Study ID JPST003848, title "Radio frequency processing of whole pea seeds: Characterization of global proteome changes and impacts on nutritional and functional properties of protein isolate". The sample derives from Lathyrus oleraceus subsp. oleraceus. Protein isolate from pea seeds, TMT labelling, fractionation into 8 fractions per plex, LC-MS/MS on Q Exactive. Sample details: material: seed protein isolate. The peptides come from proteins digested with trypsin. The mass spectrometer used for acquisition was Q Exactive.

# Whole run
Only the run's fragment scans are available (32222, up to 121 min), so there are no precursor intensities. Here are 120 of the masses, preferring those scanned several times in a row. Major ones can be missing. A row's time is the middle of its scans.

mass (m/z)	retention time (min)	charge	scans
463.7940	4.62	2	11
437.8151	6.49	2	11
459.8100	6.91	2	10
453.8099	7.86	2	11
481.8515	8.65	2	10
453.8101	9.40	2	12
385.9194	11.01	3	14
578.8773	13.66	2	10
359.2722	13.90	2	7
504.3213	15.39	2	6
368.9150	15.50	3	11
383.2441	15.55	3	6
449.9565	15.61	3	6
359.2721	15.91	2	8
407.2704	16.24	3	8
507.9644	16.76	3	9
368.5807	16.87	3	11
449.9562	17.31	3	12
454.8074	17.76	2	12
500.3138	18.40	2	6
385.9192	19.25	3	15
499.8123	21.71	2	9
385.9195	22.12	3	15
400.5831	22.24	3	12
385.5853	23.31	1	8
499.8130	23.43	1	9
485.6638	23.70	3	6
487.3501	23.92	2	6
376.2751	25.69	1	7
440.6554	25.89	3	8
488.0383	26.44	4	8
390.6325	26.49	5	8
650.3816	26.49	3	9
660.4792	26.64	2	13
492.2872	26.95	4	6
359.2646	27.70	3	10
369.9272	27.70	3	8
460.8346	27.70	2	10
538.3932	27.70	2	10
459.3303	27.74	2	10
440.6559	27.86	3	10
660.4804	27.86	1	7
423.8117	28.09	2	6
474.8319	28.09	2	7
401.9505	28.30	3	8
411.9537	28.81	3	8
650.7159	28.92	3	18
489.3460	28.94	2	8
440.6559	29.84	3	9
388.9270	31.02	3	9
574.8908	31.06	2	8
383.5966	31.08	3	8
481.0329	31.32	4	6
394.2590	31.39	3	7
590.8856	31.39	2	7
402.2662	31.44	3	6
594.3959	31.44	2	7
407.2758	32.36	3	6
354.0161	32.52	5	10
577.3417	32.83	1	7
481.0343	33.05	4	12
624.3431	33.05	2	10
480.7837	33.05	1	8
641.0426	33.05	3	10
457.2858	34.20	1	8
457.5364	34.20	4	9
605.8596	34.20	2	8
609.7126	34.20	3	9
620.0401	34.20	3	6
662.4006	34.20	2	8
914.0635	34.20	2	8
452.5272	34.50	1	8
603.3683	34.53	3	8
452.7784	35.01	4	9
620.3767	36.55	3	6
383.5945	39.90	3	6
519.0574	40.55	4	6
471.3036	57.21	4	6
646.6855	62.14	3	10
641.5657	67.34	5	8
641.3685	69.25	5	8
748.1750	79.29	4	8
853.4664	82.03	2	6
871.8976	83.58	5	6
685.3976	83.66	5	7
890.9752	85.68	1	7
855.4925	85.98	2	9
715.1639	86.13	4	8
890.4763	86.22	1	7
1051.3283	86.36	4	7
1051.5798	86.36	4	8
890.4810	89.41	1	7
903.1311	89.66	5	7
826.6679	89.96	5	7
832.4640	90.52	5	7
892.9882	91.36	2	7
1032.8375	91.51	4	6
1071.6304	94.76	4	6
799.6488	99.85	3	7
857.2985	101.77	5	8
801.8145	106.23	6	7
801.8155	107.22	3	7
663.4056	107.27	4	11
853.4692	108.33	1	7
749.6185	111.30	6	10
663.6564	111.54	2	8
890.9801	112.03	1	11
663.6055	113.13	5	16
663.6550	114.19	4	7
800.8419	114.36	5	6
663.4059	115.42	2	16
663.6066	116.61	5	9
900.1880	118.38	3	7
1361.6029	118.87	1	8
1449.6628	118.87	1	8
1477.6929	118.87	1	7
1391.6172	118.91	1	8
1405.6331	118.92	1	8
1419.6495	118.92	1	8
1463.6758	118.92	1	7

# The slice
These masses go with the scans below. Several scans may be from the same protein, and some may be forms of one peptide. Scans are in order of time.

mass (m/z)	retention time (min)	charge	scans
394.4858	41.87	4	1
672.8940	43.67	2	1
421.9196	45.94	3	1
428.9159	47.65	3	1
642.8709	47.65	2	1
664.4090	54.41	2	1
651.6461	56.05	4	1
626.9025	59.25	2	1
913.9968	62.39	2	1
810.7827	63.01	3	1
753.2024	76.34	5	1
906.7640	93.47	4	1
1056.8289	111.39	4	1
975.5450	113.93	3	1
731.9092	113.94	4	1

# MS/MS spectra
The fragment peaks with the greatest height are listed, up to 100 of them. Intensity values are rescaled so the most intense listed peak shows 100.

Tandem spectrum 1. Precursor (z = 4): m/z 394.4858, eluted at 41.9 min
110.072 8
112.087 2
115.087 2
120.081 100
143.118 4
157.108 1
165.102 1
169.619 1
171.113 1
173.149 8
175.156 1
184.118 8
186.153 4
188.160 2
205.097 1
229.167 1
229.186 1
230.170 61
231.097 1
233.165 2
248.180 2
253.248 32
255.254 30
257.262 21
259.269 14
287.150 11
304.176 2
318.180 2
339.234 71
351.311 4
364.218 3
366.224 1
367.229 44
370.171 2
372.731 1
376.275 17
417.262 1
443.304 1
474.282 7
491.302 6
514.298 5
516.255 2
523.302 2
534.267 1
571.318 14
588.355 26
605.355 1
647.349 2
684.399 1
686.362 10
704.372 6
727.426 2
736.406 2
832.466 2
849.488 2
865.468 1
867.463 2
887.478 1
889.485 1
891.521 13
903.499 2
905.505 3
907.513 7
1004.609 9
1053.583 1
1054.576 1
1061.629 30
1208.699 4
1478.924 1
Proposed peptides:
- [TMT6plex]-HFGLFRPDK[TMT6plex]: 99%
Source protein: glucan endo-1,3-beta-D-glucosidase (KIW84_074120, A0A9D4VQH9)
Peak annotations: imm(H) at 110.072, imm(R-NH3) at 112.087, imm(F) at 120.081, internal-GL-CO at 143.118, internal-GL at 171.113, b1++ at 184.118, internal-FG at 205.097, tag ion at 230.170, internal-FR at 304.176, internal-FGL at 318.180, a1 at 339.234, y4-NH3++ at 364.218, b1 at 367.229, y4++ at 372.731, y1 at 376.275, internal-LFR at 417.262, internal-GLFR at 474.282, y2 at 491.302, b2 at 514.298, internal-FRPD at 516.255, b3 at 571.318, y3 at 588.355, b4 at 684.399, y4-NH3 at 727.426, y5 at 891.521, y6 at 1004.609, y7 at 1061.629, y8 at 1208.699

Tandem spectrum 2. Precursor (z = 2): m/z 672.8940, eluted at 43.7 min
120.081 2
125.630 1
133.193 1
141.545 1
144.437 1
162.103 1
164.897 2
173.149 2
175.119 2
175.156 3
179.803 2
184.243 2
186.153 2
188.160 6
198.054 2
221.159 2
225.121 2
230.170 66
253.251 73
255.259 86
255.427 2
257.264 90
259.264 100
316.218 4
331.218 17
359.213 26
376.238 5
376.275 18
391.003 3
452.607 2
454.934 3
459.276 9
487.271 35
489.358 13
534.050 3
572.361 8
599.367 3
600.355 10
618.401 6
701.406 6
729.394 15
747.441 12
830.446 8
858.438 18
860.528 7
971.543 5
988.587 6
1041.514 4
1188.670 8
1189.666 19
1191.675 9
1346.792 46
Proposed peptides: no reliable match

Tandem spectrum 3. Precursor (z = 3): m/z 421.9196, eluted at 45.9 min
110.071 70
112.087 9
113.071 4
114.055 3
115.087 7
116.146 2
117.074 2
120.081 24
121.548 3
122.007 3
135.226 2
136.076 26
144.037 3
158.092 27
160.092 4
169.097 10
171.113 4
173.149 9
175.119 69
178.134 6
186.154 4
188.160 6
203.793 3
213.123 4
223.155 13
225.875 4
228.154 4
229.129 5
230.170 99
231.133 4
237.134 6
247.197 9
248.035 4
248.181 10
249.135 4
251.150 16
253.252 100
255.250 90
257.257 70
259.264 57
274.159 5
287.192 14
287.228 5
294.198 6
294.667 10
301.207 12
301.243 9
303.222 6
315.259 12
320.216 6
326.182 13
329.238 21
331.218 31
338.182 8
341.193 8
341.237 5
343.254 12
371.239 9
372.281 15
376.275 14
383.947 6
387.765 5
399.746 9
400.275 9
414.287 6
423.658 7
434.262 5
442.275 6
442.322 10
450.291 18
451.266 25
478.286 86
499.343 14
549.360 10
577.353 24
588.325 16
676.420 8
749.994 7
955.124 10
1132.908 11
Proposed peptides:
- [TMT6plex]-TFVVHLYR: 99%
Source protein: Eukaryotic translation initiation factor 3 subunit L (KIW84_050768, A0A9D5ACW5)
Peak annotations: imm(H) at 110.071, imm(R-NH3) at 112.087, imm(F) at 120.081, imm(Y) at 136.076, y1-NH3 at 158.092, y1 at 175.119, tag ion at 230.170, y4++ at 294.667, a1 at 303.222, b1 at 331.218, y2 at 338.182, a2 at 450.291, y3 at 451.266, b2 at 478.286, a3 at 549.360, b3 at 577.353, y4 at 588.325, b4 at 676.420

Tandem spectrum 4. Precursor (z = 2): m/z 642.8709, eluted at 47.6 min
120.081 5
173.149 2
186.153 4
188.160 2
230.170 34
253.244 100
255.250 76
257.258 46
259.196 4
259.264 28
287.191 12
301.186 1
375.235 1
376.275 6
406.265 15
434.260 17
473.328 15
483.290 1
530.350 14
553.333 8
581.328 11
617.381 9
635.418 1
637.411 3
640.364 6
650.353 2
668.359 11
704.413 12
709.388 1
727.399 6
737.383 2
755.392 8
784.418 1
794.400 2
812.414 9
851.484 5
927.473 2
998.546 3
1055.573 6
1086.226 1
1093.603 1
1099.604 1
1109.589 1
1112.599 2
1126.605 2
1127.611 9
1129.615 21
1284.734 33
Proposed peptides:
- [TMT6plex]-GFFSSGPK[TMT6plex]: 99%
Source protein: NADP-dependent oxidoreductase domain-containing protein (KIW84_035721, A0A9D5B148)
Peak annotations: imm(F) at 120.081, tag ion at 230.170, a1 at 259.196, b1 at 287.191, y1 at 376.275, a2 at 406.265, b2 at 434.260, y2 at 473.328, y3 at 530.350, a3 at 553.333, b3 at 581.328, y4 at 617.381, a4 at 640.364, b4-H2O at 650.353, b4 at 668.359, y5 at 704.413, a5 at 727.399, b5-H2O at 737.383, b5 at 755.392, a6 at 784.418, b6-H2O at 794.400, b6 at 812.414, y6 at 851.484, y7 at 998.546, precursor at 1284.734

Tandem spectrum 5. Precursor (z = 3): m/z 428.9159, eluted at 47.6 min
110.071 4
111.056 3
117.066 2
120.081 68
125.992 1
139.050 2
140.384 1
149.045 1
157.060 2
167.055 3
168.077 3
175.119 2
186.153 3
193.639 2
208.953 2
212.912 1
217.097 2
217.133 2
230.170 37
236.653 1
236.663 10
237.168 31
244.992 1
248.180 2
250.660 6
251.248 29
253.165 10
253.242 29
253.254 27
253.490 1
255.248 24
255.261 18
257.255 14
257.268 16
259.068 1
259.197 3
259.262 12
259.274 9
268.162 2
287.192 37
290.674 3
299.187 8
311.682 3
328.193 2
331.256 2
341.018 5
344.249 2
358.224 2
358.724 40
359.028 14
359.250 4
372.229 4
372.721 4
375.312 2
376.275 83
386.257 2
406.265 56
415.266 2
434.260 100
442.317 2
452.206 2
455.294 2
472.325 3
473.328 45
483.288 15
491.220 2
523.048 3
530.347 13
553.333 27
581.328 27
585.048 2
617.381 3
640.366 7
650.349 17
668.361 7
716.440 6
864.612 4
The same neutral mass as scan 4, in a different charge state and at about the same time. Recurring here: scan 4's b1, b2, b3, b4, y1, y2, y3 and y4.
Proposed peptides:
- [TMT6plex]-GFFSSGPK[TMT6plex]: 99%
Source protein: NADP-dependent oxidoreductase domain-containing protein (KIW84_035721, A0A9D5B148)
Peak annotations: imm(F) at 120.081, tag ion at 230.170, y2++ at 237.168, a1 at 259.197, b1 at 287.192, y1-NH3 at 359.250, y1 at 376.275, a2 at 406.265, b2 at 434.260, y2 at 473.328, y3 at 530.347, a3 at 553.333, b3 at 581.328, y4 at 617.381, a4 at 640.366, b4-H2O at 650.349, b4 at 668.361

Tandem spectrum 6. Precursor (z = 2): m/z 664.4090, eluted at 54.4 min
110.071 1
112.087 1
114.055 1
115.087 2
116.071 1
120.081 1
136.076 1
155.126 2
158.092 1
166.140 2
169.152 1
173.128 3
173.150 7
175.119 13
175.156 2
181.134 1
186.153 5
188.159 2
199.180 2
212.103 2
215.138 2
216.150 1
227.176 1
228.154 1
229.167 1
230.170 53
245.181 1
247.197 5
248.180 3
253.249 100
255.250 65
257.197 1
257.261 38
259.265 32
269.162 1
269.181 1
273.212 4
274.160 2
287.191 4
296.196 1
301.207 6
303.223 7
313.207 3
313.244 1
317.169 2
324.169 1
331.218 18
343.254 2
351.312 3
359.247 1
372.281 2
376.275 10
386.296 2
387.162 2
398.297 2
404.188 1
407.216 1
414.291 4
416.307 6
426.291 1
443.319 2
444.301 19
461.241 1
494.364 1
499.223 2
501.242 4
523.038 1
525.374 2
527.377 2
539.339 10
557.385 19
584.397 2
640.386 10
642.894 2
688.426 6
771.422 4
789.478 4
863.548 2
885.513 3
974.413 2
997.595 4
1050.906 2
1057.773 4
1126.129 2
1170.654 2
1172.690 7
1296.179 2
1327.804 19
Proposed peptides:
- [TMT6plex]-TILMTYK[TMT6plex]: 99%
Source protein: Eukaryotic translation initiation factor 3 subunit L (KIW84_050768, A0A9D5ACW5)
Peak annotations: imm(Y) at 136.076, tag ion at 230.170, a1 at 303.223, b1 at 331.218, y1-NH3 at 359.247, y1 at 376.275, a2 at 416.307, b2-H2O at 426.291, b2 at 444.301, y2 at 539.339, b3 at 557.385, y3 at 640.386, b4 at 688.426, y4 at 771.422, b5 at 789.478, y6 at 997.595, precursor at 1327.804

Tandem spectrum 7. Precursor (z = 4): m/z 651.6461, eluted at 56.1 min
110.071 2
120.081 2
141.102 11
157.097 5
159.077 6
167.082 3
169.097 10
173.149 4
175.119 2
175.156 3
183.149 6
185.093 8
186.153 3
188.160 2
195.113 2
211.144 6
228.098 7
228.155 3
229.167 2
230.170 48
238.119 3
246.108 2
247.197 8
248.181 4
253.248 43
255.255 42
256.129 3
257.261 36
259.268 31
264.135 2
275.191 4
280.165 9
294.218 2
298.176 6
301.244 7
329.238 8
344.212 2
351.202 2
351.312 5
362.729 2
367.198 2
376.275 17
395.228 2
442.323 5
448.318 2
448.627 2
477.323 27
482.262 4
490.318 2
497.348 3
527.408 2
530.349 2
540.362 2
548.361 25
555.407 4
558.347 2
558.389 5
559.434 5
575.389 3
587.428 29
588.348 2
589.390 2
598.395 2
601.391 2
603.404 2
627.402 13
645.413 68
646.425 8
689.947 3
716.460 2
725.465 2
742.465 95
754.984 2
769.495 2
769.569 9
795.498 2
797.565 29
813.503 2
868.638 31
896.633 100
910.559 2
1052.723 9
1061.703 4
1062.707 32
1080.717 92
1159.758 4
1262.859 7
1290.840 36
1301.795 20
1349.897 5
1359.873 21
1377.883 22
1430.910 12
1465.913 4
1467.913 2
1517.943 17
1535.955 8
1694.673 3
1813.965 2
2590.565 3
Proposed peptides:
- [TMT6plex]-K[TMT6plex]PLVPSPLSASASPAPPATK[TMT6plex]: 99%
Source protein: Dynein light chain (KIW84_040952, A0A9D5AKS2)
Peak annotations: internal-PA-CO at 141.102, internal-PS-CO at 157.097, internal-SA at 159.077, internal-PS-H2O at 167.082, internal-PA at 169.097, internal-PL-CO at 183.149, internal-PS at 185.093, internal-PP at 195.113, internal-PL at 211.144, internal-SAS-H2O at 228.098, tag ion at 230.170, internal-ASP-H2O at 238.119, internal-SAS at 246.108, internal-ASP at 256.129, internal-SPL-H2O at 280.165, b1++ at 294.218, internal-SPL at 298.176, y5-H2O++ at 362.729, internal-PPAT at 367.198, y1 at 376.275, internal-PSPL at 395.228, y2 at 477.323, internal-PSPLS at 482.262, b5++ at 497.348, y3-H2O at 530.349, y3 at 548.361, a1 at 559.434, b1 at 587.428, b7++ at 589.390, y4-H2O at 627.402, y4 at 645.413, y5 at 742.465, a3 at 769.569, y6-H2O at 795.498, b3 at 797.565, y6 at 813.503, a4 at 868.638, b4 at 896.633, y7 at 910.559, a6 at 1052.723, b6-H2O at 1062.707, b6 at 1080.717, b7-H2O at 1159.758, a9 at 1349.897, b9-H2O at 1359.873, b9 at 1377.883, b10-H2O at 1430.910, b11-H2O at 1517.943, b11 at 1535.955

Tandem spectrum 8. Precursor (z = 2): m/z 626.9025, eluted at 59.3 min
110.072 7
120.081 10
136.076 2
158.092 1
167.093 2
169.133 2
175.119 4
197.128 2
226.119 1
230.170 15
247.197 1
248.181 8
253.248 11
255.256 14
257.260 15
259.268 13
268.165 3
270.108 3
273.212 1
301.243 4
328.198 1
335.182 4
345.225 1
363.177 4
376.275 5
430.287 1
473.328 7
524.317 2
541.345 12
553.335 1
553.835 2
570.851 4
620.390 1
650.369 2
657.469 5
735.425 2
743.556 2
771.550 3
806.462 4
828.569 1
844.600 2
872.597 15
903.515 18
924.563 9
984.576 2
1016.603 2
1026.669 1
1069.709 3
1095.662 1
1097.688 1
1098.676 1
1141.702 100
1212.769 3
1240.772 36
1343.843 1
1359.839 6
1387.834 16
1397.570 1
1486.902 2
Proposed peptides:
- [TMT6plex]-VPVLVIGGGGR: 40%
- something unlisted: 60%
Source protein: phosphoribosylamine--glycine ligase (KIW84_024242, A0A9D4YL01), if the peptide is right
Peak annotations: y1-NH3 at 158.092, y1 at 175.119, tag ion at 230.170, a1 at 301.243, y10 at 924.563
Probable co-eluting peptide: [TMT6plex]-AK[TMT6plex]LTPGDVFVIPAGHPVAVR (4+), giving y3 at 345.225, y5 at 541.345, y7 at 735.425, b3 at 771.550, y8 at 806.462, b4 at 872.597, y9 at 903.515, y10 at 1016.603, b6 at 1026.669, b7 at 1141.702, b8 at 1240.772, b9 at 1387.834, b10 at 1486.902

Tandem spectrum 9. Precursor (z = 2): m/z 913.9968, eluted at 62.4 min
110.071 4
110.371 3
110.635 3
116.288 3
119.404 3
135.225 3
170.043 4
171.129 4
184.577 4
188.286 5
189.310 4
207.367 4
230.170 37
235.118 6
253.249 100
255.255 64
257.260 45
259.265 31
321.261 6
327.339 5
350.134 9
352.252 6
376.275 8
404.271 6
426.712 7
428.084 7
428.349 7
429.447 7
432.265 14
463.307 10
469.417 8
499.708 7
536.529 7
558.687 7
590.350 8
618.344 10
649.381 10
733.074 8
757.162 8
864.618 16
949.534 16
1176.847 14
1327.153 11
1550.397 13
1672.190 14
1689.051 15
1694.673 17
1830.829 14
Proposed peptides:
- [TMT6plex]-TTWPYGSGVWSK[TMT6plex]: 90%
Source protein: threonine synthase (KIW84_058014, A0A9D4X2Q2)
Peak annotations: tag ion at 230.170, y1 at 376.275, a2 at 404.271, b2 at 432.265, y2 at 463.307, a3 at 590.350, b3 at 618.344, y3 at 649.381, y7 at 949.534

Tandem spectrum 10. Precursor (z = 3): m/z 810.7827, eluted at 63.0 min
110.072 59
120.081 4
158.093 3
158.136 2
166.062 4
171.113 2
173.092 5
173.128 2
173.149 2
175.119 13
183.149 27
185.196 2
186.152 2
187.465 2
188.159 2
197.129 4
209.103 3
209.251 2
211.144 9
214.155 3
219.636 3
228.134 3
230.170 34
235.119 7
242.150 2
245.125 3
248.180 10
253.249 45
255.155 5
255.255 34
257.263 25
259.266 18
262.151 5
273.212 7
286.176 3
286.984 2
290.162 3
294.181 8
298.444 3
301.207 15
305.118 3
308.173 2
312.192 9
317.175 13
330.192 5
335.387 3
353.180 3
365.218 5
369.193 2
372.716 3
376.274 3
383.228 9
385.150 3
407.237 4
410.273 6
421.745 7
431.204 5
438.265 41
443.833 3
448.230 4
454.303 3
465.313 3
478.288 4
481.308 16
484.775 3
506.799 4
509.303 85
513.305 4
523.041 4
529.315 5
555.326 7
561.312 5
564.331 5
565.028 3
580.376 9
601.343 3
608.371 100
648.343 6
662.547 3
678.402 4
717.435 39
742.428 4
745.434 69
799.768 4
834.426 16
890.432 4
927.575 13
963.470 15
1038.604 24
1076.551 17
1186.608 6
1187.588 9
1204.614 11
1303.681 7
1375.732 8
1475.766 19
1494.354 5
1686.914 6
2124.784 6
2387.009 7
Proposed peptides:
- [TMT6plex]-AHAVHPITAVQLEWSLWSR: 99%
Source protein: NADP-dependent oxidoreductase domain-containing protein (KIW84_035721, A0A9D5B148)
Peak annotations: imm(H) at 110.072, y1-NH3 at 158.093, internal-AV at 171.113, internal-TA at 173.092, y1 at 175.119, internal-PI-CO at 183.149, internal-HA at 209.103, internal-PI at 211.144, internal-QL-CO at 214.155, b2++ at 219.636, internal-VQ at 228.134, tag ion at 230.170, internal-HP at 235.119, internal-QL at 242.150, y2-NH3 at 245.125, b3++ at 255.155, y2 at 262.151, a1 at 273.212, internal-ITA at 286.176, internal-PIT-H2O at 294.181, b1 at 301.207, internal-HAV at 308.173, internal-PIT at 312.192, internal-PITA at 383.228, a2 at 410.273, b6++ at 421.745, y3-NH3 at 431.204, b2 at 438.265, y3 at 448.230, b7++ at 478.288, a3 at 481.308, b3 at 509.303, b9-H2O++ at 555.326, y4 at 561.312, b9++ at 564.331, a4 at 580.376, b4 at 608.371, y5 at 648.343, a5 at 717.435, b5 at 745.434, y6 at 834.426, y7 at 963.470, b8-H2O at 1038.604, y8 at 1076.551, y9-H2O at 1186.608, y9-NH3 at 1187.588, y9 at 1204.614, y10 at 1303.681, y12 at 1475.766

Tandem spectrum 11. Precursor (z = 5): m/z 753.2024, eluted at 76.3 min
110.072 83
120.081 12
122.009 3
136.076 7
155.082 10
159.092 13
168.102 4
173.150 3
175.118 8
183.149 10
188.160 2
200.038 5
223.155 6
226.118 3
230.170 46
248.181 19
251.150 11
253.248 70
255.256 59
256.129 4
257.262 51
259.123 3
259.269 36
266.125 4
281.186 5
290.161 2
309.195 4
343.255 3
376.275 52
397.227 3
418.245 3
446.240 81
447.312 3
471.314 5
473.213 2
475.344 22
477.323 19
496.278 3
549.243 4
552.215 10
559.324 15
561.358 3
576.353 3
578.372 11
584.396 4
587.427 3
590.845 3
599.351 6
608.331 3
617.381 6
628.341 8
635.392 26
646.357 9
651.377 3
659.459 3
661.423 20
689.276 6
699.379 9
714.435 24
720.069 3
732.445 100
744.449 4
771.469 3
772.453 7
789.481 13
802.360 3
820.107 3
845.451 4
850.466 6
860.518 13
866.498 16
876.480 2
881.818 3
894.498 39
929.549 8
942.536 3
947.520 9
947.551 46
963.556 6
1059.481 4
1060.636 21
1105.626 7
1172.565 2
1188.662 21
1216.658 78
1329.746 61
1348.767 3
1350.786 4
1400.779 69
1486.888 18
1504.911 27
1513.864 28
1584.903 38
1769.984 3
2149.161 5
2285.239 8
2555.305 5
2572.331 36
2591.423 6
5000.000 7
Proposed peptides:
- [+229.1629]-K[+229.1629]GC[+45.9877]TPPQLALAWLHHQGNDVC[+45.9877]PIPGTTK[+229.1629]: 90%
Source protein: NADP-dependent oxidoreductase domain-containing protein (KIW84_035721, A0A9D5B148)
Peak annotations: imm(H) at 110.072, internal-PG at 155.082, imm(W) at 159.092, internal-LH-CO at 223.155, internal-PQ at 226.118, tag ion at 230.170, internal-LH at 251.150, internal-PGT at 256.129, internal-HQ at 266.125, y4-H2O++ at 309.195, y1 at 376.275, b3++ at 397.227, y2 at 477.323, b5++ at 496.278, y3 at 578.372, b1 at 587.427, y4-H2O at 617.381, y4 at 635.392, y5-H2O at 714.435, b15+++ at 720.069, y5 at 732.445, a4 at 866.498, b4-H2O at 876.480, b4 at 894.498, b13++ at 942.536, a7 at 1188.662, b7 at 1216.658, b8 at 1329.746, b9 at 1400.779, b10 at 1513.864, b11 at 1584.903, b19-NH3 at 2555.305, b19 at 2572.331

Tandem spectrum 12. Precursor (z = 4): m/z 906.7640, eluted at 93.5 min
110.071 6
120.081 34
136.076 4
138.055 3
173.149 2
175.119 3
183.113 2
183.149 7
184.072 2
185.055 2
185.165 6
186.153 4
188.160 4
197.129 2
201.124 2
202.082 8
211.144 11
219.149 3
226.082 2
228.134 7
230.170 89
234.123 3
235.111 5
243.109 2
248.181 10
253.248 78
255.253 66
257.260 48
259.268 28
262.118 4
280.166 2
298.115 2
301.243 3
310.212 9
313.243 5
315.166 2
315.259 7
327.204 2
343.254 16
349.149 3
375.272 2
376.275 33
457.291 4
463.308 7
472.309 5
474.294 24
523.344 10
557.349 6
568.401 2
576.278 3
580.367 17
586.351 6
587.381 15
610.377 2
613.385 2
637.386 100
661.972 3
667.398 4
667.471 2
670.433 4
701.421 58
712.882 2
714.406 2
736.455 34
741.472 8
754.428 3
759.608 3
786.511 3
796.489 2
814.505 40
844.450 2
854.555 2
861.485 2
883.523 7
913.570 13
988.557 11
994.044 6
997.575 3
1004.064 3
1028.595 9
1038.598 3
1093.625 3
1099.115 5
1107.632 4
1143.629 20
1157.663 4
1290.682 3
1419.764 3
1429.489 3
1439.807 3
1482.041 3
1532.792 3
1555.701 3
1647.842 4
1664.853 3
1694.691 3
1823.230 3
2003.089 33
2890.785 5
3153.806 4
Proposed peptides:
- [TMT6plex]-LMLNLVDDFQNNK[TMT6plex]PLVLNSNFVGGFK[TMT6plex]: 99%
Source protein: Puromycin-sensitive aminopeptidase (KIW84_070865, A0A9D4ZV57)
Peak annotations: imm(F) at 120.081, internal-PL-CO at 183.149, internal-NS-H2O at 184.072, internal-NS at 202.082, internal-PL at 211.144, internal-LN at 228.134, tag ion at 230.170, internal-NF-CO at 234.123, internal-QN at 243.109, internal-NF at 262.118, internal-PLV at 310.212, internal-LNS at 315.166, a1 at 315.259, internal-NLV at 327.204, b1 at 343.254, internal-SNF at 349.149, y1 at 376.275, internal-NK[TMT6plex] at 472.309, b2 at 474.294, y2 at 523.344, internal-K[TMT6plex]PL at 568.401, y3 at 580.367, internal-NNK[TMT6plex] at 586.351, b3 at 587.381, y4 at 637.386, internal-K[TMT6plex]PLV at 667.471, b4 at 701.421, internal-QNNK[TMT6plex] at 714.406, y5 at 736.455, a5 at 786.511, b5-H2O at 796.489, b5 at 814.505, y6 at 883.523, b6 at 913.570, b13-NH3++ at 994.044, y7 at 997.575, b7 at 1028.595, b15-NH3++ at 1099.115, b15++ at 1107.632, b8 at 1143.629, b9 at 1290.682, b11 at 1532.792

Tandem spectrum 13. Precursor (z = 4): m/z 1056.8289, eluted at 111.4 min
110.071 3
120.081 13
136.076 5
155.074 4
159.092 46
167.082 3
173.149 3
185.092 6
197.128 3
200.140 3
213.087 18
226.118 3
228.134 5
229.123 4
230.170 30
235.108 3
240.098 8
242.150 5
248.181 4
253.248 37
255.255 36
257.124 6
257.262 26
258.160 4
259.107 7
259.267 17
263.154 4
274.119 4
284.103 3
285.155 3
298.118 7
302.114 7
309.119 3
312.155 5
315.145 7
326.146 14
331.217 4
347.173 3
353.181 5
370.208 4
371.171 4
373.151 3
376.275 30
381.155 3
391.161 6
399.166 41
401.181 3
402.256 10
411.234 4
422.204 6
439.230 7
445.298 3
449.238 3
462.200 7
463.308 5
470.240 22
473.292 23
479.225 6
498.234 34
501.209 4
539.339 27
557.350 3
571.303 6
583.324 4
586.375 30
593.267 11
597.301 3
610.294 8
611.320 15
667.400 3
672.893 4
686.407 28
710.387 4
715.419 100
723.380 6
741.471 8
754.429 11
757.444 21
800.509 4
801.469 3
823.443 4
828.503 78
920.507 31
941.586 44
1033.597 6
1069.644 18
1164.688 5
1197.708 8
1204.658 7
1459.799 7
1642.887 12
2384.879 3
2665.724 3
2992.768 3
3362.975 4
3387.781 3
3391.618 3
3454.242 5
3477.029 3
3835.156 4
Proposed peptides:
- [TMT6plex]-TAAIEILQQFDWQVPDWVIVPGGNLGNIYAFYK[TMT6plex]: 90%
Source protein: threonine synthase (KIW84_058014, A0A9D4X2Q2)
Peak annotations: imm(F) at 120.081, imm(Y) at 136.076, imm(W) at 159.092, internal-PD-CO at 185.092, internal-VP at 197.128, internal-QV-CO at 200.140, internal-PD at 213.087, internal-QV at 228.134, tag ion at 230.170, internal-YA at 235.108, internal-LQ at 242.150, internal-QQ at 257.124, internal-DW-CO at 274.119, internal-GNL at 285.155, internal-DW at 302.114, internal-VPD at 312.155, internal-WQ at 315.145, internal-PGGN at 326.146, b1 at 331.217, internal-LQQ at 370.208, y1 at 376.275, internal-QFD at 391.161, internal-PDW at 399.166, internal-DWV at 401.181, b2 at 402.256, internal-PGGNL at 439.230, a3 at 445.298, b3 at 473.292, internal-VPDW at 498.234, y2 at 539.339, b4 at 586.375, internal-PDWVI at 611.320, y3 at 686.407, internal-PDWVIV at 710.387, b5 at 715.419, y4 at 757.444, a6 at 800.509, b6 at 828.503, y5 at 920.507, b7 at 941.586, y6 at 1033.597, b8 at 1069.644, b9 at 1197.708, y8 at 1204.658, b11 at 1459.799, y13 at 1642.887

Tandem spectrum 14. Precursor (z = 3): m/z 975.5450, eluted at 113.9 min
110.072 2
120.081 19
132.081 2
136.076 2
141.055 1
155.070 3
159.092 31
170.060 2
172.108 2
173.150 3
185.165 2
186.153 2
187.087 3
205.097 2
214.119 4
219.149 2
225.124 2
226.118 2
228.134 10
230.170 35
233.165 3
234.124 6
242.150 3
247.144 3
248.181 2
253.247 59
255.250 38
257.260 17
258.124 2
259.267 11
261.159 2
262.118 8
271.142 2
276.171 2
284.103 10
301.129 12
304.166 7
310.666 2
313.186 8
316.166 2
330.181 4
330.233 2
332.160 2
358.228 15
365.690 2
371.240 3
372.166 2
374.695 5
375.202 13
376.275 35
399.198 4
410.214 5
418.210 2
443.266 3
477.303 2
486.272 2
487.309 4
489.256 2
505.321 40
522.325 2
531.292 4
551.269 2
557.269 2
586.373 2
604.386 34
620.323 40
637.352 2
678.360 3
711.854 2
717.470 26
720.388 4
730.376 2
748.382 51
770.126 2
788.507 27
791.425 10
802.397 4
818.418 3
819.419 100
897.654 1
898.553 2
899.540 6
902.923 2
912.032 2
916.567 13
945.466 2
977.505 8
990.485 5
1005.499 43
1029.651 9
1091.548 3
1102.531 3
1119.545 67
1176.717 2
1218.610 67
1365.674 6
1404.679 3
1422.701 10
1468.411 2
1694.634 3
Proposed peptides:
- [TMT6plex]-QFDQAWNVFGVLNFLQALVEK[TMT6plex]: 99%
Source protein: Eukaryotic translation initiation factor 3 subunit L (KIW84_050768, A0A9D5ACW5)
Peak annotations: imm(F) at 120.081, imm(W) at 159.092, internal-FG at 205.097, internal-NV at 214.119, internal-VF-CO at 219.149, internal-LN at 228.134, tag ion at 230.170, internal-FL-CO at 233.165, internal-NF-CO at 234.124, internal-LQ at 242.150, internal-VF at 247.144, internal-AW at 258.124, internal-FL at 261.159, internal-NF at 262.118, internal-WN at 301.129, internal-VFG at 304.166, internal-LQA at 313.186, a1 at 330.233, b1 at 358.228, internal-AWN at 372.166, internal-LNF at 375.202, y1 at 376.275, internal-NVFG at 418.210, a2 at 477.303, y2-H2O at 487.309, y2 at 505.321, y3-H2O at 586.373, y3 at 604.386, b3 at 620.323, y4 at 717.470, a4 at 720.388, b4-H2O at 730.376, b4 at 748.382, y5 at 788.507, a5 at 791.425, b5-NH3 at 802.397, b5 at 819.419, y6-H2O at 898.553, y6-NH3 at 899.540, y6 at 916.567, a6 at 977.505, b6 at 1005.499, y7 at 1029.651, a7 at 1091.548, b7 at 1119.545, y8 at 1176.717, b8 at 1218.610, b9 at 1365.674, b10-H2O at 1404.679, b10 at 1422.701

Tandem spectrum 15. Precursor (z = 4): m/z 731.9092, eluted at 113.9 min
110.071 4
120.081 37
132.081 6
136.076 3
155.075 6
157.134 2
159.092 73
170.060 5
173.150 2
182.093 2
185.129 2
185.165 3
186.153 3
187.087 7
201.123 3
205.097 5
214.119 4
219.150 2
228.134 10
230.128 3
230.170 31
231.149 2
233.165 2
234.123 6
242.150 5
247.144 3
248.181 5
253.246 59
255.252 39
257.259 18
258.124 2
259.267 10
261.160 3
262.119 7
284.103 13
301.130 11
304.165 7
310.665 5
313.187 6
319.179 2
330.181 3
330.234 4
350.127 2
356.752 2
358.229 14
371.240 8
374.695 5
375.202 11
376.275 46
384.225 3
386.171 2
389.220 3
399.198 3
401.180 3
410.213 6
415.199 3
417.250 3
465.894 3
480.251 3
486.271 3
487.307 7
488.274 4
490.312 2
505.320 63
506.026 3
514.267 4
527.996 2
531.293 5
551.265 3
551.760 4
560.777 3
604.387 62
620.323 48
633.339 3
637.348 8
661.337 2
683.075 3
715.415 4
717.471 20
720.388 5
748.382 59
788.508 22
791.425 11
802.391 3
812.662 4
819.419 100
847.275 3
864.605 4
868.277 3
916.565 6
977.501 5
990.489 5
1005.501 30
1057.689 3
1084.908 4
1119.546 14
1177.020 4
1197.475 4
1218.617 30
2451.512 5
Same neutral mass as scan 14, at another charge and at about the same time. Recurring here: scan 14's b7, b8, y1, y2, y3, y4, y5 and y6.
Proposed peptides:
- [TMT6plex]-QFDQAWNVFGVLNFLQALVEK[TMT6plex]: 99%
Source protein: Eukaryotic translation initiation factor 3 subunit L (KIW84_050768, A0A9D5ACW5)
Peak annotations: imm(F) at 120.081, internal-AL-CO at 157.134, imm(W) at 159.092, internal-AL at 185.129, internal-FG at 205.097, internal-NV at 214.119, internal-VF-CO at 219.150, internal-LN at 228.134, internal-AW-CO at 230.128, tag ion at 230.170, internal-FL-CO at 233.165, internal-NF-CO at 234.123, internal-LQ at 242.150, internal-VF at 247.144, internal-AW at 258.124, internal-FL at 261.160, internal-NF at 262.119, internal-WN at 301.130, internal-VFG at 304.165, internal-LQA at 313.187, a1 at 330.234, b1 at 358.229, internal-LNF at 375.202, y1 at 376.275, internal-GVLN at 384.225, internal-FLQ at 389.220, internal-FGVL at 417.250, y2-H2O at 487.307, b2-NH3 at 488.274, y2 at 505.320, y3 at 604.387, b3 at 620.323, y4 at 717.471, a4 at 720.388, b4 at 748.382, y5 at 788.508, a5 at 791.425, b5-NH3 at 802.391, b5 at 819.419, y6 at 916.565, a6 at 977.501, b6 at 1005.501, b7 at 1119.546, b8 at 1218.617

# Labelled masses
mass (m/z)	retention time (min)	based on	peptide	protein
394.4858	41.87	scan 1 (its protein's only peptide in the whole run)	[TMT6plex]-HFGLFRPDK[TMT6plex]	glucan endo-1,3-beta-D-glucosidase (A0A9D4VQH9) (rests on one peptide)
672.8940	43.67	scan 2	not assigned	-
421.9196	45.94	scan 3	[TMT6plex]-TFVVHLYR	Eukaryotic translation initiation factor 3 subunit L (A0A9D5ACW5)
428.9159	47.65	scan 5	[TMT6plex]-GFFSSGPK[TMT6plex]	NADP-dependent oxidoreductase domain-containing protein (A0A9D5B148)
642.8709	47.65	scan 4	[TMT6plex]-GFFSSGPK[TMT6plex]	NADP-dependent oxidoreductase domain-containing protein (A0A9D5B148)
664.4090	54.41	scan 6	[TMT6plex]-TILMTYK[TMT6plex]	Eukaryotic translation initiation factor 3 subunit L (A0A9D5ACW5)
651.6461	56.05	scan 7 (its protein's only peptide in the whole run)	[TMT6plex]-K[TMT6plex]PLVPSPLSASASPAPPATK[TMT6plex]	Dynein light chain (A0A9D5AKS2) (rests on one peptide)
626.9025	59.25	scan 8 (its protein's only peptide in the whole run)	[TMT6plex]-VPVLVIGGGGR (only a guess)	phosphoribosylamine--glycine ligase (A0A9D4YL01), if the peptide is right (rests on one peptide)
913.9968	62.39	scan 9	[TMT6plex]-TTWPYGSGVWSK[TMT6plex]	threonine synthase (A0A9D4X2Q2)
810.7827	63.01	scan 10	[TMT6plex]-AHAVHPITAVQLEWSLWSR	NADP-dependent oxidoreductase domain-containing protein (A0A9D5B148)
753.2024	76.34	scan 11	[+229.1629]-K[+229.1629]GC[+45.9877]TPPQLALAWLHHQGNDVC[+45.9877]PIPGTTK[+229.1629]	NADP-dependent oxidoreductase domain-containing protein (A0A9D5B148)
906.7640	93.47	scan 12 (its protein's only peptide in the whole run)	[TMT6plex]-LMLNLVDDFQNNK[TMT6plex]PLVLNSNFVGGFK[TMT6plex]	Puromycin-sensitive aminopeptidase (A0A9D4ZV57) (rests on one peptide)
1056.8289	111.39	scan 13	[TMT6plex]-TAAIEILQQFDWQVPDWVIVPGGNLGNIYAFYK[TMT6plex]	threonine synthase (A0A9D4X2Q2)
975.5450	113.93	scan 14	[TMT6plex]-QFDQAWNVFGVLNFLQALVEK[TMT6plex]	Eukaryotic translation initiation factor 3 subunit L (A0A9D5ACW5)
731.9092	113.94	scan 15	[TMT6plex]-QFDQAWNVFGVLNFLQALVEK[TMT6plex]	Eukaryotic translation initiation factor 3 subunit L (A0A9D5ACW5)

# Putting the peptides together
- Scans 3, 6, 14 and 15: 3 peptides of Eukaryotic translation initiation factor 3 subunit L (KIW84_050768, A0A9D5ACW5). These scans cover residues 24-31, 163-183 and 441-447 of its 509 residues.
- Scans 4, 5, 10 and 11: 3 peptides of NADP-dependent oxidoreductase domain-containing protein (KIW84_035721, A0A9D5B148). These scans cover residues 247-265, 291-298 and 337-364 of its 420 residues.
- Scans 9 and 13: 2 peptides of threonine synthase (KIW84_058014, A0A9D4X2Q2). These scans cover residues 149-160 and 323-355 of its 537 residues.